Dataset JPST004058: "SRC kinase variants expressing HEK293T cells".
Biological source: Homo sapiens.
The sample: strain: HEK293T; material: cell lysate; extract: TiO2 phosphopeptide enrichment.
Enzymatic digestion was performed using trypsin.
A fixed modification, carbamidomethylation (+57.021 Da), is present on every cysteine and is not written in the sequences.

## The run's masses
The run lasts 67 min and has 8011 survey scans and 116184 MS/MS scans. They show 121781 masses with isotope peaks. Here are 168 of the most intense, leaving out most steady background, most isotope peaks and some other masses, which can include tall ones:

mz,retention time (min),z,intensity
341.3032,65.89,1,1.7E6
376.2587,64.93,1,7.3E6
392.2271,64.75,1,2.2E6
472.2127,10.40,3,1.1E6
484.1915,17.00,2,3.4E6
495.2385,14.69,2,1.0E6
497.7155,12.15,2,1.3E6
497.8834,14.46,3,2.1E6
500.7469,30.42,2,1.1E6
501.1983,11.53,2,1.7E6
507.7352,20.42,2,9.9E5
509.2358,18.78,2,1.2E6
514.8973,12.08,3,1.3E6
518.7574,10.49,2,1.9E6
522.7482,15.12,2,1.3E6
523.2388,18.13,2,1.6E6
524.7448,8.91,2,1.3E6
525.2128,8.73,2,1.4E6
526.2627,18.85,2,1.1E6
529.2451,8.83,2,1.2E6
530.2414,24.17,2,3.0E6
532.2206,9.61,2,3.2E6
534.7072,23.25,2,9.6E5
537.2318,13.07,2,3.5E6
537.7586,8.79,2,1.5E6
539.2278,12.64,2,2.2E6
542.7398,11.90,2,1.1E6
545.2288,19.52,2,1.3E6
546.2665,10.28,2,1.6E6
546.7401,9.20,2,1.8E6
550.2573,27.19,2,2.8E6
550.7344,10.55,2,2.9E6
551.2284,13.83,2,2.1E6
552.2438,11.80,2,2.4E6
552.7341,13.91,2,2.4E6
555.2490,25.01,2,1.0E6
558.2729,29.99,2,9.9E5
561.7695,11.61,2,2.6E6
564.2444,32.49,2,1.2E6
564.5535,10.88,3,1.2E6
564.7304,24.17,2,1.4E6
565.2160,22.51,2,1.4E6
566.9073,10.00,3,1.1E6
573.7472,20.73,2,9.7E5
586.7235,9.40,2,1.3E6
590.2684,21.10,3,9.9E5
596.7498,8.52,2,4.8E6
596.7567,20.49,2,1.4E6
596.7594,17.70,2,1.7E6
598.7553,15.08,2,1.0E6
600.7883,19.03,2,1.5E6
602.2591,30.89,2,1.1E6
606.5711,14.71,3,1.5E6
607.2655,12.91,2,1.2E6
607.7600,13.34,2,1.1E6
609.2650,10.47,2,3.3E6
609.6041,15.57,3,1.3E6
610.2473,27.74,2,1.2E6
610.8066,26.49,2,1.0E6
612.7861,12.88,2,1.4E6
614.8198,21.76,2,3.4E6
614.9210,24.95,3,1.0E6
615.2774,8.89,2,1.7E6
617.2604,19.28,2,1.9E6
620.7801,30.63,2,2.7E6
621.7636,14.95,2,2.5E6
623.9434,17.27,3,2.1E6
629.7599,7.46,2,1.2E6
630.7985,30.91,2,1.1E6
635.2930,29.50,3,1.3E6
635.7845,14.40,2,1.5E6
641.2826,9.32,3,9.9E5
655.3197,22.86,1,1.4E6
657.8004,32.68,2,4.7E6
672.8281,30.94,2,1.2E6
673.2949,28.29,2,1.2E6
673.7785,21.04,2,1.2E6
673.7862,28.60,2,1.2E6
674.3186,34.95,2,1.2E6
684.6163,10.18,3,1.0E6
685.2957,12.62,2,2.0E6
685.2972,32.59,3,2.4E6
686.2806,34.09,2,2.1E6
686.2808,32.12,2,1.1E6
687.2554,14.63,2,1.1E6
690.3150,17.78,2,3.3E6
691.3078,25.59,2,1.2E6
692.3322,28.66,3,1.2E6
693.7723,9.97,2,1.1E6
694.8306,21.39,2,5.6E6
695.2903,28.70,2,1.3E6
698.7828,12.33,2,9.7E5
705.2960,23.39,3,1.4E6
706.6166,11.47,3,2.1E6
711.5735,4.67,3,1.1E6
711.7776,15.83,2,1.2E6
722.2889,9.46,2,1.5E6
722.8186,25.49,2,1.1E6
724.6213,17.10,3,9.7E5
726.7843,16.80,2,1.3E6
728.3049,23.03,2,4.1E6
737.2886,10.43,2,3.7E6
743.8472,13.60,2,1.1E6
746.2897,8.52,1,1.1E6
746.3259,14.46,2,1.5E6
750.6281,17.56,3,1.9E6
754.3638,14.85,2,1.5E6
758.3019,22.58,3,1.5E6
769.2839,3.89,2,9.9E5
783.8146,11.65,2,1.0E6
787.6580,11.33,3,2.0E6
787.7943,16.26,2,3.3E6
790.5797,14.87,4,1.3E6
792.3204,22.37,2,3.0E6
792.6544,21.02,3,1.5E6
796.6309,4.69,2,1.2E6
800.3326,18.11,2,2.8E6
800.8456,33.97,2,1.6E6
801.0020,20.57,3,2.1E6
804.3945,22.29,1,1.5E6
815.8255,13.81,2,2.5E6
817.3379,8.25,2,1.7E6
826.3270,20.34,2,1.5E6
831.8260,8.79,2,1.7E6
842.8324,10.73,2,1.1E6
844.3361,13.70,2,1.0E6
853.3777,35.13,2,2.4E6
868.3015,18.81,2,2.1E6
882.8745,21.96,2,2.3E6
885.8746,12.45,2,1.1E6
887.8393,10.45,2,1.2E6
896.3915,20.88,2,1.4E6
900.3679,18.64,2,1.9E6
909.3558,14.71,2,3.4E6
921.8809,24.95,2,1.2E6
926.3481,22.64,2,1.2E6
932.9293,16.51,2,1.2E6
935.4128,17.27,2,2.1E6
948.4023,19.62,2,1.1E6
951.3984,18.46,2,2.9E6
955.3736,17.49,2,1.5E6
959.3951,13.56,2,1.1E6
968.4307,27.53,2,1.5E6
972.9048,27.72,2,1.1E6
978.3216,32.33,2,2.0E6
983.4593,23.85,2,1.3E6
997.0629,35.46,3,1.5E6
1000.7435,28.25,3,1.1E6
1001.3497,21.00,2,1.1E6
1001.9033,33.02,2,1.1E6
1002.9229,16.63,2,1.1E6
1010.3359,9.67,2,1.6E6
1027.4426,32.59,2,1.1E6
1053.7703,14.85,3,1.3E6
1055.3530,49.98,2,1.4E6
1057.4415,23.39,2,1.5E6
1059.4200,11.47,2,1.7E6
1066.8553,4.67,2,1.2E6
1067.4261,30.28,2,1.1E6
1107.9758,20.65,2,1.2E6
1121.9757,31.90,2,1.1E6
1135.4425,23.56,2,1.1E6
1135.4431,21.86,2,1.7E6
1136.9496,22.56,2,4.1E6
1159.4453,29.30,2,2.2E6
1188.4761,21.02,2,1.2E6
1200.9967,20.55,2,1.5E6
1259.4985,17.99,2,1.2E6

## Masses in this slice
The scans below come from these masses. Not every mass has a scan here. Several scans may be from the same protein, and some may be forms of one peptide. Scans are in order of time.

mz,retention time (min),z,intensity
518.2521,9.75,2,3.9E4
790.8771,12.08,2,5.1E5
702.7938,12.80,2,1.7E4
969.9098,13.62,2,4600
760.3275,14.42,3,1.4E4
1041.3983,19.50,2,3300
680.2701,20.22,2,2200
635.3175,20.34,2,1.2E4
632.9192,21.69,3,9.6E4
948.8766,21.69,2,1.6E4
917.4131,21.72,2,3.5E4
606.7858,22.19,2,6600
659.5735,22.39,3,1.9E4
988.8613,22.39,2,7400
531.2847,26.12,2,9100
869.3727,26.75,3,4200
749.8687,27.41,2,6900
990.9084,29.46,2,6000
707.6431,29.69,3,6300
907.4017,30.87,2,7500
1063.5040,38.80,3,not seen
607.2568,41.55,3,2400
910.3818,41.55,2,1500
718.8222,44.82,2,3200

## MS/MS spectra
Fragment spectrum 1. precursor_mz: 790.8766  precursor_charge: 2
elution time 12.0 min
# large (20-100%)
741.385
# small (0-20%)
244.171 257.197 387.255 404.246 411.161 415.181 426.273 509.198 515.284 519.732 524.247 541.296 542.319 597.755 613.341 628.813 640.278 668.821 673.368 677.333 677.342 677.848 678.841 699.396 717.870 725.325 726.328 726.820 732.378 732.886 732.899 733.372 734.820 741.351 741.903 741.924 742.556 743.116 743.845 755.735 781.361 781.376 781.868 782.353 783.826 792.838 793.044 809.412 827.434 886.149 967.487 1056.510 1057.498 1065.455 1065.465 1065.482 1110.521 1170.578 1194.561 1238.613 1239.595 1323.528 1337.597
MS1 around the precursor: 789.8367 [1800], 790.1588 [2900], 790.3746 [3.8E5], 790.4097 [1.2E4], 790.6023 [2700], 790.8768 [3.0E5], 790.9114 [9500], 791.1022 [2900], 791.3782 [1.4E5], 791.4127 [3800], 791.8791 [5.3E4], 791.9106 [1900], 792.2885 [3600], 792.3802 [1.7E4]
Top candidate: KKEEPSQNDIS[+79.9663]PK isolated at M+1 - 90%
Peak identities: 411.161 is y3, 524.247 is y4, 1065.465 is y9, 597.755 is y10^2+, 1323.528 is y11, 726.328 is y12^2+, 257.197 is b2, 515.284 is b4, 827.434 is b7, 1056.510 is b9, 426.273 is y4-H3PO4, 541.296 is y5-H3PO4, 967.487 is y9-H3PO4, 677.333 is y12-H3PO4^2+, 809.412 is b7-H2O, 1238.613 is b11-H3PO4, 741.385 is parent-H3PO4^2+, 781.361 is parent-H2O^2+, 781.868 is parent-NH3^2+

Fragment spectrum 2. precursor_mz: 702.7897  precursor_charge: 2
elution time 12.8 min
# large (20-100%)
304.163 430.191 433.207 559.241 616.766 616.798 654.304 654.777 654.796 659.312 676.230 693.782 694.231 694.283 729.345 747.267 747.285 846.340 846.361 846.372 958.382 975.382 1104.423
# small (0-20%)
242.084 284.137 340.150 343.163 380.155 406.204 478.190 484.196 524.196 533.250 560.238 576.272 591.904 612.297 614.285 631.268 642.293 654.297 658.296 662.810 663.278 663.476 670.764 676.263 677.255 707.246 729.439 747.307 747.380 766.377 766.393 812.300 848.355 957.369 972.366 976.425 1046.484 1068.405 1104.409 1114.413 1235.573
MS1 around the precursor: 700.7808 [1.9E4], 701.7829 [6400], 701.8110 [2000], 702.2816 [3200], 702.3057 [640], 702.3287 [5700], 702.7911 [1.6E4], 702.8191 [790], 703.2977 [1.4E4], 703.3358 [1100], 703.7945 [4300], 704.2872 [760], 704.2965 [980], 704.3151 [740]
Top candidate: GDKEEVAY[+79.9663]EER - 99%
Peak identities: 304.163 is y2, 433.207 is y3, 676.230 is y4, 747.267 is y5, 846.340 is y6, 975.382 is y7, 1104.423 is y8, 616.766 is y9^2+, 430.191 is b4, 559.241 is b5, 658.296 is b6, 729.345 is b7, 972.366 is b8, 957.369 is y7-H2O, 693.782 is parent-H2O^2+, 694.283 is parent-NH3^2+

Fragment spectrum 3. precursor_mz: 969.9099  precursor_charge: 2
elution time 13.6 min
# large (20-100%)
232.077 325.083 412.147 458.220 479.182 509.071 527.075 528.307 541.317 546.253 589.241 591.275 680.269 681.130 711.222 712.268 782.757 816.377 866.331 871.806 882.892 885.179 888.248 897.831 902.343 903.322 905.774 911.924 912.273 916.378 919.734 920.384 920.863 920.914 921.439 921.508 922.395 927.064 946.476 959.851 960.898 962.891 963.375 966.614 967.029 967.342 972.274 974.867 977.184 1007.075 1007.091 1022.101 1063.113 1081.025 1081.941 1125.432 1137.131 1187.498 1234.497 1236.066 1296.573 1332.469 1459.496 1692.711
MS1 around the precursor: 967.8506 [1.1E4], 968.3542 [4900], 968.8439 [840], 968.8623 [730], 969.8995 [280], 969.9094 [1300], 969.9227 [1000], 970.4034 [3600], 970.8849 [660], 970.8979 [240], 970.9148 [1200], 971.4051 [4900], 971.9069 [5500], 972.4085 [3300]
Top candidate: KEEASS[+79.9663]PGAGEGPAEEGTR - 65%; alternatively KEEAS[+79.9663]SPGAGEGPAEEGTR - 25%
The peaks do not settle the modification site.
Peak identities, taking the likeliest candidate: 591.275 is y5, 816.377 is y8, 458.220 is b4, 712.268 is b6, 866.331 is b8, 1296.573 is y14-H3PO4, 920.914 is parent-H3PO4^2+, 960.898 is parent-H2O^2+

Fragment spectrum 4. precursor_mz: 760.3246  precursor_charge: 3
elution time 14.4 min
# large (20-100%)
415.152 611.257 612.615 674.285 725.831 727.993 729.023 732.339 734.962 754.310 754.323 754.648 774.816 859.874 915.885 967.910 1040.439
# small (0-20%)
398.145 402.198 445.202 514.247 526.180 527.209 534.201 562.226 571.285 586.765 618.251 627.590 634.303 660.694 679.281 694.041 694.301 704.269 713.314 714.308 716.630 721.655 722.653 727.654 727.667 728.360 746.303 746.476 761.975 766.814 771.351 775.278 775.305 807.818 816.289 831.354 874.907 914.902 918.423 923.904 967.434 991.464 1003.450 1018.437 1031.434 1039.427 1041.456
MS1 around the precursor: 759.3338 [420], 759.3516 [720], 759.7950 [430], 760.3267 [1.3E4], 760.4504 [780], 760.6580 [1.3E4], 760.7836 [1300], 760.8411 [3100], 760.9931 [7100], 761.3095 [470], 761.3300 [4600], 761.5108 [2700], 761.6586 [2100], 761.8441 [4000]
Top candidate: NSGSSQGLGGSPGSHS[+79.9663]HTTMANK - 35%; alternatively NSGSSQGLGGS[+79.9663]PGSHSHTTMANK - 20%; alternatively NSGSSQGLGGSPGS[+79.9663]HSHTTMANK - 10%; alternatively NSGSSQGLGGSPGSHSHT[+79.9663]TMANK - 10%; alternatively other - 25%
The peaks do not settle the modification site.
Peak identities, taking the likeliest candidate: 674.285 is y12^2+, 746.303 is y14^2+, 774.816 is y15^2+, 831.354 is y16^2+, 859.874 is y17^2+, 923.904 is y18^2+, 967.434 is y19^2+, 1039.427 is y21^2+, 618.251 is b7, 807.818 is b17^2+, 725.831 is y15-H3PO4^2+, 874.907 is y18-H3PO4^2+, 914.902 is y18-H2O^2+, 918.423 is y19-H3PO4^2+, 415.152 is b5-H2O, 713.314 is b8-H2O, 714.308 is b8-NH3, 727.667 is parent-H3PO4^3+, 754.323 is parent-H2O^3+, 754.648 is parent-NH3^3+

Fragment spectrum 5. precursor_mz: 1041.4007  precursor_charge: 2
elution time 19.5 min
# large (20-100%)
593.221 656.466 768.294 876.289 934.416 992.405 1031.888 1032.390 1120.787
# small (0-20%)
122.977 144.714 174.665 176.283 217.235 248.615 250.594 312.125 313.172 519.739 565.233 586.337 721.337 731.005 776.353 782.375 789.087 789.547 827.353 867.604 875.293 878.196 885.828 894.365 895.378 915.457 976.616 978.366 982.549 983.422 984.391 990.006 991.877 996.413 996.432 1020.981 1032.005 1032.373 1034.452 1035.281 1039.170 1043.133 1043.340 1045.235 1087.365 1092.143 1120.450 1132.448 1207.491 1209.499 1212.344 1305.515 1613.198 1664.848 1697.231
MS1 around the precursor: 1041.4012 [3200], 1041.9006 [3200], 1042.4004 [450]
Top candidate: SHSPSS[+79.9663]PDPDTPSPVGDS[+79.9663]R - 30%; alternatively SHSPS[+79.9663]SPDPDTPSPVGDS[+79.9663]R - 20%; alternatively SHSPSS[+79.9663]PDPDTPS[+79.9663]PVGDSR - 15%; alternatively SHSPS[+79.9663]SPDPDTPS[+79.9663]PVGDSR - 10%; alternatively other - 25%
The peaks do not settle the modification site.
Peak identities, taking the likeliest candidate: 894.365 is y8, 1207.491 is y11, 885.828 is y16^2+, 312.125 is b3, 875.293 is b8, 1087.365 is b10, 565.233 is b6-H3PO4, 992.405 is parent-H3PO4^2+, 1032.390 is parent-H2O^2+

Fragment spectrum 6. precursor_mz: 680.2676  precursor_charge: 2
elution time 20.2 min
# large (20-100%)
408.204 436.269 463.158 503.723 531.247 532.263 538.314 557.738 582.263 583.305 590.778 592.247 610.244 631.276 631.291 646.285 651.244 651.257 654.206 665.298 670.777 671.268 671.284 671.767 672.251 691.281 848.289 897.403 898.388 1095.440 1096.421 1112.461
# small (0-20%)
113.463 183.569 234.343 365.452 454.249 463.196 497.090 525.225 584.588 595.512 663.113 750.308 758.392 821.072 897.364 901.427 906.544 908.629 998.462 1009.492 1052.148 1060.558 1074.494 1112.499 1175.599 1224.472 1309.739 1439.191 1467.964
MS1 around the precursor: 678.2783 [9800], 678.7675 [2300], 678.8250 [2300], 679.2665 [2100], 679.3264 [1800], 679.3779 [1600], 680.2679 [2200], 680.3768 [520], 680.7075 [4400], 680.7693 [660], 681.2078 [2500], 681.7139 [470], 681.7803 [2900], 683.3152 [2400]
Top candidate: SCNTFVY[+79.9663]SSSK - 99%
Peak identities: 408.204 is y4, 651.244 is y5, 750.308 is y6, 897.364 is y7, 1112.461 is y9, 463.158 is b4, 1095.440 is y9-NH3, 691.281 is b6-H2O, 631.276 is parent-H3PO4^2+, 671.268 is parent-H2O^2+, 671.767 is parent-NH3^2+

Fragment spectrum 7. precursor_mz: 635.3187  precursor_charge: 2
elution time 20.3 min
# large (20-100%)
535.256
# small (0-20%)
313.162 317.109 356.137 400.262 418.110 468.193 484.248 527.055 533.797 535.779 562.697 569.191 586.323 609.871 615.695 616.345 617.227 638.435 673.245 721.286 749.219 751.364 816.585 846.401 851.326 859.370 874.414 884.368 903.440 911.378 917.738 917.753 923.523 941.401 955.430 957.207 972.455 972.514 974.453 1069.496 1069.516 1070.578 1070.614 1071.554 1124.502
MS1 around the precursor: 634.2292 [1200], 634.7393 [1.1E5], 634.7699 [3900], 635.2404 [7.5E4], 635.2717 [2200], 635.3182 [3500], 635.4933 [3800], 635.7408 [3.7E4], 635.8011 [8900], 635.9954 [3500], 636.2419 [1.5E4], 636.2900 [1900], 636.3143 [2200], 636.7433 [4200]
Top candidate: TVPLY[+79.9663]ESPRK - 98%
Peak identities: 400.262 is y3, 616.345 is y5, 859.370 is y6, 972.455 is y7, 1069.516 is y8, 535.256 is y8^2+, 955.430 is y7-NH3, 586.323 is parent-H3PO4^2+

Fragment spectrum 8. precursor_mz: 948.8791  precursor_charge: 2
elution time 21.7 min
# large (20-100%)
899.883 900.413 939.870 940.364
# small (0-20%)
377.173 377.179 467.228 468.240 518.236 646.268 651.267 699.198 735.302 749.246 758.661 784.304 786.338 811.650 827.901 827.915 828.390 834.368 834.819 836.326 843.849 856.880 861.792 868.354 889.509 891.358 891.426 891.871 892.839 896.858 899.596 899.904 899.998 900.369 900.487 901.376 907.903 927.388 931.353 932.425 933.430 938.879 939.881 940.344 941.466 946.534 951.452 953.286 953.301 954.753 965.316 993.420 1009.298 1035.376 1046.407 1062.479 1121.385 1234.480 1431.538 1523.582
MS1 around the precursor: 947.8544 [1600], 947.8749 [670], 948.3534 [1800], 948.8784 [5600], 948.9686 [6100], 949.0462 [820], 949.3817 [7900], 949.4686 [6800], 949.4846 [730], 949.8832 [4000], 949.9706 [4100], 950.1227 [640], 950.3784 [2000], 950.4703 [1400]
Top candidate: DLTHS[+79.9663]DSESSLHMSDR - 85%; alternatively other - 15%
Peak identities: 377.179 is y3, 932.425 is y8, 784.304 is y13^2+, 834.819 is y14^2+, 891.358 is y15^2+, 467.228 is b4, 749.246 is b6, 965.316 is b8, 735.302 is y13-H3PO4^2+, 651.267 is b6-H3PO4, 1121.385 is b10-H2O, 1234.480 is b11-H2O, 899.883 is parent-H3PO4^2+, 939.870 is parent-H2O^2+, 940.364 is parent-NH3^2+, 933.430 is y8 iso1

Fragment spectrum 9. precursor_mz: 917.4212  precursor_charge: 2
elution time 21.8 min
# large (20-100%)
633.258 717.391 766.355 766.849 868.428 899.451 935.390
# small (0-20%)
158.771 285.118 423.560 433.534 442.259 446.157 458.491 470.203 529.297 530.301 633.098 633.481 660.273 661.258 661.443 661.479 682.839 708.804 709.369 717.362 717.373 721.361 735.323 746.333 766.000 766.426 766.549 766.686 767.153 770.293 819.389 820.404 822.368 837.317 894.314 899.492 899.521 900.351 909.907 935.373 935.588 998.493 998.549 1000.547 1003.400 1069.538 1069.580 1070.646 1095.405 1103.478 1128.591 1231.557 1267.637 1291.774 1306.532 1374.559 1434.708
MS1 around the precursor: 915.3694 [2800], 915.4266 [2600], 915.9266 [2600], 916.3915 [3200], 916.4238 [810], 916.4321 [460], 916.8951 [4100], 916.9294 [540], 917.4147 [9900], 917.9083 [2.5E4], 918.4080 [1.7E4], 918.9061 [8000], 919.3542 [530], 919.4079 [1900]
Top candidate: SSQPS[+79.9663]PTAVPASDSPPTK - 90%
Peak identities: 442.259 is y4, 529.297 is y5, 899.451 is y9, 1069.538 is y11, 1267.637 is y13, 766.355 is y15^2+, 935.390 is b9, 1103.478 is b11, 717.362 is y15-H3PO4^2+, 285.118 is b3-H2O, 1374.559 is b14-H2O, 868.428 is parent-H3PO4^2+

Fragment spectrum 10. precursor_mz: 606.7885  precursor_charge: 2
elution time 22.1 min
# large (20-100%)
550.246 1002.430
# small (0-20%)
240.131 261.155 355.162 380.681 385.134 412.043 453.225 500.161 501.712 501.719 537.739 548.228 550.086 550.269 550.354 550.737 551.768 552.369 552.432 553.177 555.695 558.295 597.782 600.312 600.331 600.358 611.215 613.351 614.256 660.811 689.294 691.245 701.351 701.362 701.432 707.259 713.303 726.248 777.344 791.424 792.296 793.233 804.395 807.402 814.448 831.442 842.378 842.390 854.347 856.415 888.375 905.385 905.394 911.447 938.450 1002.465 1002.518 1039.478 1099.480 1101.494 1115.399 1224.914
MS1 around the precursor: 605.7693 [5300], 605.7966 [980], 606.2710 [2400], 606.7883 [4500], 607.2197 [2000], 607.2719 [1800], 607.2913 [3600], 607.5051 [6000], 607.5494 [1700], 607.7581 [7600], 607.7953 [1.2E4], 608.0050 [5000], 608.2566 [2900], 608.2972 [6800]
Top candidate: LPPEY[+79.9663]ASTVR - 50%; alternatively LPPEYAS[+79.9663]TVR - 25%; alternatively LPPEYAST[+79.9663]VR - 10%; alternatively other - 15%
The peaks do not settle the modification site.
Peak identities, taking the likeliest candidate: 905.385 is y7, 1002.430 is y8, 501.719 is y8^2+, 1099.480 is y9, 550.246 is y9^2+, 597.782 is parent-H2O^2+

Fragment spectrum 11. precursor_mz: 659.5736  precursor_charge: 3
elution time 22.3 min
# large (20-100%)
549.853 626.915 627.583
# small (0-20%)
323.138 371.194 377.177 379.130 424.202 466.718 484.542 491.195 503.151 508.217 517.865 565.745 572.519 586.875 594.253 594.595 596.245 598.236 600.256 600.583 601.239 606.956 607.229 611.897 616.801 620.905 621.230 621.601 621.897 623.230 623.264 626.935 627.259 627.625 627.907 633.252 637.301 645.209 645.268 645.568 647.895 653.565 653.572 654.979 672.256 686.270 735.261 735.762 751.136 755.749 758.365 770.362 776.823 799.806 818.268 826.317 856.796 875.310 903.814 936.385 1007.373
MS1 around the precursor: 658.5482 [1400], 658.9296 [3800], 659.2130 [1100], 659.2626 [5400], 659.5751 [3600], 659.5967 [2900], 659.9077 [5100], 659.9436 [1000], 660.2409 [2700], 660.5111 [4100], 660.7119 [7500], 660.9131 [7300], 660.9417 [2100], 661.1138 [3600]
Top candidate: DLTHS[+79.9663]DS[+79.9663]ESSLHMSDR - 65%; alternatively DLTHS[+79.9663]DSESS[+79.9663]LHMSDR - 10%; alternatively DLT[+79.9663]HSDS[+79.9663]ESSLHMSDR - 10%; alternatively DLTHS[+79.9663]DSES[+79.9663]SLHMSDR - 5%
The peaks do not settle the modification site.
Peak identities, taking the likeliest candidate: 377.177 is y3, 508.217 is y4, 645.268 is y5, 323.138 is y5^2+, 758.365 is y6, 466.718 is y8^2+, 672.256 is y11^2+, 755.749 is y12^2+, 549.853 is y13^3+, 621.230 is y15^3+, 735.261 is b12^2+, 491.195 is y4-NH3, 627.259 is y5-H2O, 565.745 is y10-H3PO4^2+, 623.264 is y11-H3PO4^2+, 818.268 is b7-H3PO4, 686.270 is b12-H3PO4^2+, 626.915 is parent-H3PO4^3+, 653.572 is parent-H2O^3+

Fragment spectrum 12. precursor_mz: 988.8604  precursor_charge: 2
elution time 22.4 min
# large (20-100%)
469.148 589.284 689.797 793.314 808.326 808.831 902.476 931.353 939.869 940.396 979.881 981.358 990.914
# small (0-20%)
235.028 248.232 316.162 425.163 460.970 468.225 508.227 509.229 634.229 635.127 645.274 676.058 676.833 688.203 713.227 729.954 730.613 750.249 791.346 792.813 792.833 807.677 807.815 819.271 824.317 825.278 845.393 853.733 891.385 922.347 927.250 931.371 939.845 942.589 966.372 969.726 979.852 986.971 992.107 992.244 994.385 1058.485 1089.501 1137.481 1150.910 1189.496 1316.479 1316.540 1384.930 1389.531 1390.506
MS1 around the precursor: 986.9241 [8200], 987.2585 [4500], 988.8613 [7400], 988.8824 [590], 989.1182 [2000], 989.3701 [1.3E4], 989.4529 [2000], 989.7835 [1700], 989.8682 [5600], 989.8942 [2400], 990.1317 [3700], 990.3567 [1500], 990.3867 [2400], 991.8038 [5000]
Top candidate: DLTHS[+79.9663]DSES[+79.9663]SLHMSDR - 45%; alternatively DLTHS[+79.9663]DS[+79.9663]ESSLHMSDR - 20%; alternatively DLT[+79.9663]HSDSES[+79.9663]SLHMSDR - 5%; alternatively DLTHSDS[+79.9663]ES[+79.9663]SLHMSDR - 5%; alternatively other - 25%
The peaks do not settle the modification site.
Peak identities, taking the likeliest candidate: 508.227 is y4, 645.274 is y5, 845.393 is y7, 931.353 is y15^2+, 634.229 is b5, 994.385 is y8-H2O, 922.347 is y15-H2O^2+, 939.869 is parent-H3PO4^2+, 979.852 is parent-H2O^2+

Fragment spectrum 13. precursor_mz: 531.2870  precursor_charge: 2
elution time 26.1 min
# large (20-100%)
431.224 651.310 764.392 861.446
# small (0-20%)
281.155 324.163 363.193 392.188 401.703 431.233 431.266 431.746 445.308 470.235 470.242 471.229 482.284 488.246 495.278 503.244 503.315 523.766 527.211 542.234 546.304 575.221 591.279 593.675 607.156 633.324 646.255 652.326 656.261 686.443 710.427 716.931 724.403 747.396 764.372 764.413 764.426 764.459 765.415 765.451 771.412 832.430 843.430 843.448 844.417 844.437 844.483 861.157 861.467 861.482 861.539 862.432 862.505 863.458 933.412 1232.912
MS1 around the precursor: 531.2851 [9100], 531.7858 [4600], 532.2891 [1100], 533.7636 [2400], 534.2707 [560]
Compared with scan 7, this peptide measures about 208.06 Da lighter. Shifted by that mass, divided by the ion's charge: scan 7's y6 to 651.310 (y5 here), y7 to 764.392 (y6 here), y8 to 861.446 (y7 here), y8^2+ to 431.224 (y7^2+ here).
Top candidate: TVPLYESPR - 99%
Peak identities: 488.246 is y4, 651.310 is y5, 764.392 is y6, 861.446 is y7, 431.224 is y7^2+, 470.235 is y4-H2O, 843.430 is y7-H2O, 844.417 is y7-NH3

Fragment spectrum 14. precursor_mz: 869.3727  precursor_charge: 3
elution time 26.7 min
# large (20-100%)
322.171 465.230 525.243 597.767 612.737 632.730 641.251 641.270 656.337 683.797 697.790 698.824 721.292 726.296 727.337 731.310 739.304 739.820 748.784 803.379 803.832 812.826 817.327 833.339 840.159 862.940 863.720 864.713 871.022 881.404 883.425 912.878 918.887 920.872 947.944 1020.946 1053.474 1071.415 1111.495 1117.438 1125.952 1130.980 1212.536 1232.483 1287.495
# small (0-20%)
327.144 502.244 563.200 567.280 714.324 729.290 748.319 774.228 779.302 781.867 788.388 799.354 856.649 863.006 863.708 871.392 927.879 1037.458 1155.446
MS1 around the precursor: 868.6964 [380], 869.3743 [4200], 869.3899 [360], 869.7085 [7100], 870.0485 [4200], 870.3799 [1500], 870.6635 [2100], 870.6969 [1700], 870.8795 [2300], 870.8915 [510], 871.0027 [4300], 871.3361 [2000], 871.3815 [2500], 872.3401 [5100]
Top candidate: VEHNQSY[+79.9663]SQAGITETEWTSGSSK - 85%; alternatively other - 15%
Peak identities: 465.230 is y5, 881.404 is y8, 1111.495 is y10, 1212.536 is y11, 727.337 is y14^2+, 612.737 is b10^2+, 641.251 is b11^2+, 697.790 is b12^2+, 748.319 is b13^2+, 812.826 is b14^2+, 927.879 is b16^2+, 597.767 is y11-H2O^2+, 632.730 is b11-NH3^2+, 739.304 is b13-H2O^2+, 803.832 is b14-H2O^2+, 918.887 is b16-H2O^2+, 863.708 is parent-NH3^3+

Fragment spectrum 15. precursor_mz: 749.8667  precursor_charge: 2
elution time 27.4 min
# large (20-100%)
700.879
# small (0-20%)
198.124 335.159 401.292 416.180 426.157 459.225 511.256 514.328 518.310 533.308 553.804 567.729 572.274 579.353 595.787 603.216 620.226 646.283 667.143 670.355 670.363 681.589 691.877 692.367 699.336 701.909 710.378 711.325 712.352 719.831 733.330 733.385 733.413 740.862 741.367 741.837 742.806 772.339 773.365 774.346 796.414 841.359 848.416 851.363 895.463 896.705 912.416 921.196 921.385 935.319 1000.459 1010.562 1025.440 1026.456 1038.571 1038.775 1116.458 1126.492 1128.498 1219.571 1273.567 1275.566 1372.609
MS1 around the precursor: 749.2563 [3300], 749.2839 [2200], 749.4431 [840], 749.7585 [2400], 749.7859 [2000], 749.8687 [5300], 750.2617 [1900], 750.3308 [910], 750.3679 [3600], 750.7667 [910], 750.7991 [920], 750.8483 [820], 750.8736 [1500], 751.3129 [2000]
Top candidate: RLLS[+79.9663]TDAEAVSTR - 50%; alternatively RLLST[+79.9663]DAEAVSTR - 40%
The peaks do not settle the modification site.
Peak identities, taking the likeliest candidate: 533.308 is y5, 733.385 is y7, 848.416 is y8, 1116.458 is y10, 1038.571 is b10-H3PO4, 700.879 is parent-H3PO4^2+, 740.862 is parent-H2O^2+, 741.367 is parent-NH3^2+

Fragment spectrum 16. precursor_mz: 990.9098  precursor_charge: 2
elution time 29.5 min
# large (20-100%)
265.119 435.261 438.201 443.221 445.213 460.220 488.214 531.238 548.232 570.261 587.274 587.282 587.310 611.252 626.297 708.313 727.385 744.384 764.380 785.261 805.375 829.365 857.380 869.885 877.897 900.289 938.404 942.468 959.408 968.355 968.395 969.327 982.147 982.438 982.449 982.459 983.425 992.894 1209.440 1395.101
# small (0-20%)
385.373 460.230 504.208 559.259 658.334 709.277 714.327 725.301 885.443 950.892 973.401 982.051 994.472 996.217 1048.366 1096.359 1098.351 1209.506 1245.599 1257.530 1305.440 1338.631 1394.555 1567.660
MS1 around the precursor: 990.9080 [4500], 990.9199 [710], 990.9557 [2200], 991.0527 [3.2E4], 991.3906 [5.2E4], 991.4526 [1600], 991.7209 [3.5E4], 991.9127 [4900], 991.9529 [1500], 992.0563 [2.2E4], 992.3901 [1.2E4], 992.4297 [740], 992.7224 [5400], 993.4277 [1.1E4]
Top candidate: MQEVVANLQY[+79.9663]DDGSGM[+15.9949]K - 90%
Peak identities: 438.201 is y4, 1096.359 is y9, 1209.440 is y10, 488.214 is b4, 587.282 is b5, 885.443 is b8, 570.261 is b5-NH3, 460.220 is a4

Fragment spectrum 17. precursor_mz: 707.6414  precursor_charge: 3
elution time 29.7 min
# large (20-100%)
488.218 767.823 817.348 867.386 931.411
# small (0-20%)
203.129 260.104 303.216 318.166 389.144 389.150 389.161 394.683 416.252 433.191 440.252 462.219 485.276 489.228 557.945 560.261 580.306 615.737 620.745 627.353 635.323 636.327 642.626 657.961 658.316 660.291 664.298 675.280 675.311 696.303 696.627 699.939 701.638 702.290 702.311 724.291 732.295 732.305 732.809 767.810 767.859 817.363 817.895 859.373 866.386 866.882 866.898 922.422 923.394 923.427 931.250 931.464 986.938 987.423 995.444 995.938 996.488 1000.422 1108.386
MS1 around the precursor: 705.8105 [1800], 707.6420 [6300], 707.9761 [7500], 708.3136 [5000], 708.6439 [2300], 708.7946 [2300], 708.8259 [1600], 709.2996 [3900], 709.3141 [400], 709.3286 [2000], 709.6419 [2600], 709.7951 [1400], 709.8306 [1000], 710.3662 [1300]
Top candidate: MQEVVANLQY[+79.9663]DDGSGMKR - 99%
Peak identities: 303.216 is y2, 635.323 is y6, 318.166 is y6^2+, 433.191 is y8^2+, 675.280 is y11^2+, 732.305 is y12^2+, 767.823 is y13^2+, 817.363 is y14^2+, 866.882 is y15^2+, 931.411 is y16^2+, 995.444 is y17^2+, 260.104 is b2, 389.150 is b3, 488.218 is b4, 658.316 is b6, 922.422 is y16-H2O^2+, 986.938 is y17-NH3^2+, 996.488 is b9-NH3, 701.638 is parent-H2O^3+, 732.809 is y12^2+ iso1, 867.386 is y15^2+ iso1, 995.938 is y17^2+ iso1

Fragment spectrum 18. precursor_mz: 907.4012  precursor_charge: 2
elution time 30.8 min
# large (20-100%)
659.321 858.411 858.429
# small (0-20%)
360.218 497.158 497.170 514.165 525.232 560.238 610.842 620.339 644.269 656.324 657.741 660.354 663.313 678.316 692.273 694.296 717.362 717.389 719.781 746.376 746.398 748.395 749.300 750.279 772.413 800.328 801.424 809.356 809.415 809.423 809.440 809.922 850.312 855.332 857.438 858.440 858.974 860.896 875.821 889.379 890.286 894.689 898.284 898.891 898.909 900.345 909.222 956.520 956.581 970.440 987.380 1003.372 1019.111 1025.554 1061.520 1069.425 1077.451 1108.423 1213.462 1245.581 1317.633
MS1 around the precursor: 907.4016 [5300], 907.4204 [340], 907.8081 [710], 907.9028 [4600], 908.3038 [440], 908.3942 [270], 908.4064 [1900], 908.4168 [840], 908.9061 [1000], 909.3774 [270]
Top candidate: TLS[+79.9663]DPPS[+79.9663]PLPHGPPNK - 50%; alternatively T[+79.9663]LSDPPS[+79.9663]PLPHGPPNK - 40%
The peaks do not settle the modification site.
Peak identities, taking the likeliest candidate: 746.398 is y7, 956.520 is y9, 1317.633 is y12, 659.321 is y12^2+, 800.328 is y14^2+, 497.170 is b4, 1025.554 is y10-H3PO4, 970.440 is b9-H3PO4, 719.781 is b13-H2O^2+, 858.411 is parent-H3PO4^2+, 898.891 is parent-NH3^2+

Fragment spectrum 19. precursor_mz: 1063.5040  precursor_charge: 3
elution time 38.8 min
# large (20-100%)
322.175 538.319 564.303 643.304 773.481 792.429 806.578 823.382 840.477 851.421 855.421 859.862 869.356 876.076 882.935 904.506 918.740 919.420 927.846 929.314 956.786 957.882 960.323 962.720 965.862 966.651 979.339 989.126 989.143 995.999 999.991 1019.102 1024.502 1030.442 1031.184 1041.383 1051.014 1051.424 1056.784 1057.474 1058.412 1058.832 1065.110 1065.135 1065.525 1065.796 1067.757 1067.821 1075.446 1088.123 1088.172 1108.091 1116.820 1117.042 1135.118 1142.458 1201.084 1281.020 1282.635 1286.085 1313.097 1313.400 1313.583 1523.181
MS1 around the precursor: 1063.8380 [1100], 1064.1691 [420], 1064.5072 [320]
Top candidate: [-17.0265]-QLPLEPES[+79.9663]PSGQVGPRPAPPQEESPSSEAK - 55%; alternatively other - 45%
Peak identities: 643.304 is y12^2+, 995.999 is y19^2+, 1024.502 is y20^2+, 1313.097 is y25^2+, 322.175 is b3, 564.303 is b5, 1286.085 is b24^2+, 1057.474 is parent-H2O^3+

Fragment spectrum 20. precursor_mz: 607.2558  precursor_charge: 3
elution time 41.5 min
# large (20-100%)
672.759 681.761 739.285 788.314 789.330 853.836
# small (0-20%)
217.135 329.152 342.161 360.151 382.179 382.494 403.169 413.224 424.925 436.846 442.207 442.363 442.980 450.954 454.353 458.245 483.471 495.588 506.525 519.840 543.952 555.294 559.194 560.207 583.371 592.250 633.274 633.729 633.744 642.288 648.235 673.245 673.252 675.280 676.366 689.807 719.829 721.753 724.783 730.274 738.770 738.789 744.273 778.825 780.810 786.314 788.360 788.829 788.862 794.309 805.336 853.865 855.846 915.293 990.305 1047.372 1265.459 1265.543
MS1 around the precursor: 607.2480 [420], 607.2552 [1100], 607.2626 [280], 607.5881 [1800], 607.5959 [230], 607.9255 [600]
Top candidate: LMVNPFAY[+79.9663]EEY[+79.9663]RK - 99%
Peak identities: 675.280 is y4, 1047.372 is y6, 1265.459 is y8, 681.761 is y9^2+, 738.789 is y10^2+, 788.314 is y11^2+, 853.836 is y12^2+, 458.245 is b4, 555.294 is b5, 786.314 is y5-H2O, 672.759 is y9-H2O^2+, 673.252 is y9-NH3^2+, 730.274 is y10-NH3^2+, 217.135 is a2, 559.194 is PFAY[+79.9663] internal, 739.285 is y10^2+ iso1

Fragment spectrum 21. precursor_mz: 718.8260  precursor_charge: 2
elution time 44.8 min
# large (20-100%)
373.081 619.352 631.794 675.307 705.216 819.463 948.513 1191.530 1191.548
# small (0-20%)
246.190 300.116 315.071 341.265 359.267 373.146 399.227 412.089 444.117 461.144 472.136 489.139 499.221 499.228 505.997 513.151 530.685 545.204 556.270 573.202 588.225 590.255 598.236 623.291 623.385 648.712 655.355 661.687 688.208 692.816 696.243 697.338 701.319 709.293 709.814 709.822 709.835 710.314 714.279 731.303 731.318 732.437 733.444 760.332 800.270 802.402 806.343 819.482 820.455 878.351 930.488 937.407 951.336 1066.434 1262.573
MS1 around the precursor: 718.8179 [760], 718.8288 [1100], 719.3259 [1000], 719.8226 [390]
Top candidate: SSAY[+79.9663]ESLMEIVK - 99%
Peak identities: 359.267 is y3, 619.352 is y5, 732.437 is y6, 819.463 is y7, 948.513 is y8, 1191.530 is y9, 1262.573 is y10, 631.794 is y10^2+, 675.307 is y11^2+, 489.139 is b4, 705.216 is b6, 461.144 is a4, 709.814 is parent-H2O^2+, 710.314 is parent-NH3^2+, 444.117 is AY[+79.9663]E internal, 573.202 is Y[+79.9663]ESL internal

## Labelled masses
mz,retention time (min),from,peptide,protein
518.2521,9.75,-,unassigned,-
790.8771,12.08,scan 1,KKEEPSQNDIS[+79.9663]PK isolated at M+1,DDX21
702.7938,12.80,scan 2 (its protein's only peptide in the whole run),GDKEEVAY[+79.9663]EER,HEBP1 (rests on one peptide)
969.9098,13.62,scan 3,KEEASS[+79.9663]PGAGEGPAEEGTR (site uncertain),FAM83H
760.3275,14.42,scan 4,NSGSSQGLGGSPGSHS[+79.9663]HTTMANK (only a guess),"BARGIN (or a close relative), if the peptide is right"
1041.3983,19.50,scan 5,SHSPSS[+79.9663]PDPDTPSPVGDS[+79.9663]R (only a guess),"STIM1, if the peptide is right"
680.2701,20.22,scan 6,SCNTFVY[+79.9663]SSSK,PPP2R2A
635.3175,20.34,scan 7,TVPLY[+79.9663]ESPRK,DDB1
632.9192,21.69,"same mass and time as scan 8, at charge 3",DLTHS[+79.9663]DSESSLHMSDR,STIM1
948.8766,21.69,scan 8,DLTHS[+79.9663]DSESSLHMSDR,STIM1
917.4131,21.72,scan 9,SSQPS[+79.9663]PTAVPASDSPPTK,MAP7D1
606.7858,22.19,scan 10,LPPEY[+79.9663]ASTVR (site uncertain),TAF7
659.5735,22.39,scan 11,DLTHS[+79.9663]DS[+79.9663]ESSLHMSDR (site uncertain),STIM1
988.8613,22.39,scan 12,DLTHS[+79.9663]DSES[+79.9663]SLHMSDR (only a guess),"STIM1, if the peptide is right"
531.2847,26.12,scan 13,TVPLYESPR,DDB1
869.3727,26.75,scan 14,VEHNQSY[+79.9663]SQAGITETEWTSGSSK,TMPO
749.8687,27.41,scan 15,RLLS[+79.9663]TDAEAVSTR (site uncertain),TAF7
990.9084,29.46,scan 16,MQEVVANLQY[+79.9663]DDGSGM[+15.9949]K,DDB1
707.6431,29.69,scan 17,MQEVVANLQY[+79.9663]DDGSGMKR,DDB1
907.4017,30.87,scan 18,TLS[+79.9663]DPPS[+79.9663]PLPHGPPNK (site uncertain),ASAP1
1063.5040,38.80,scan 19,[-17.0265]-QLPLEPES[+79.9663]PSGQVGPRPAPPQEESPSSEAK (uncertain),"MAP7D1, if the peptide is right"
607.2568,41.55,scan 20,LMVNPFAY[+79.9663]EEY[+79.9663]RK,NOL10
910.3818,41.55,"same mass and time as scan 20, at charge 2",LMVNPFAY[+79.9663]EEY[+79.9663]RK,NOL10
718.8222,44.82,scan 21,SSAY[+79.9663]ESLMEIVK,KPNB1

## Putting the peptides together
- Scans 7, 13, 16 and 17: 4 peptides of DNA damage-binding protein 1 (DDB1, Q16531). These scans cover residues 714-723 and 1105-1122 of its 1140 residues.
- Scans 10 and 15: 2 peptides of Transcription initiation factor TFIID subunit 7 (TAF7, Q15545). These scans cover residues 20-29 and 168-180 of its 349 residues.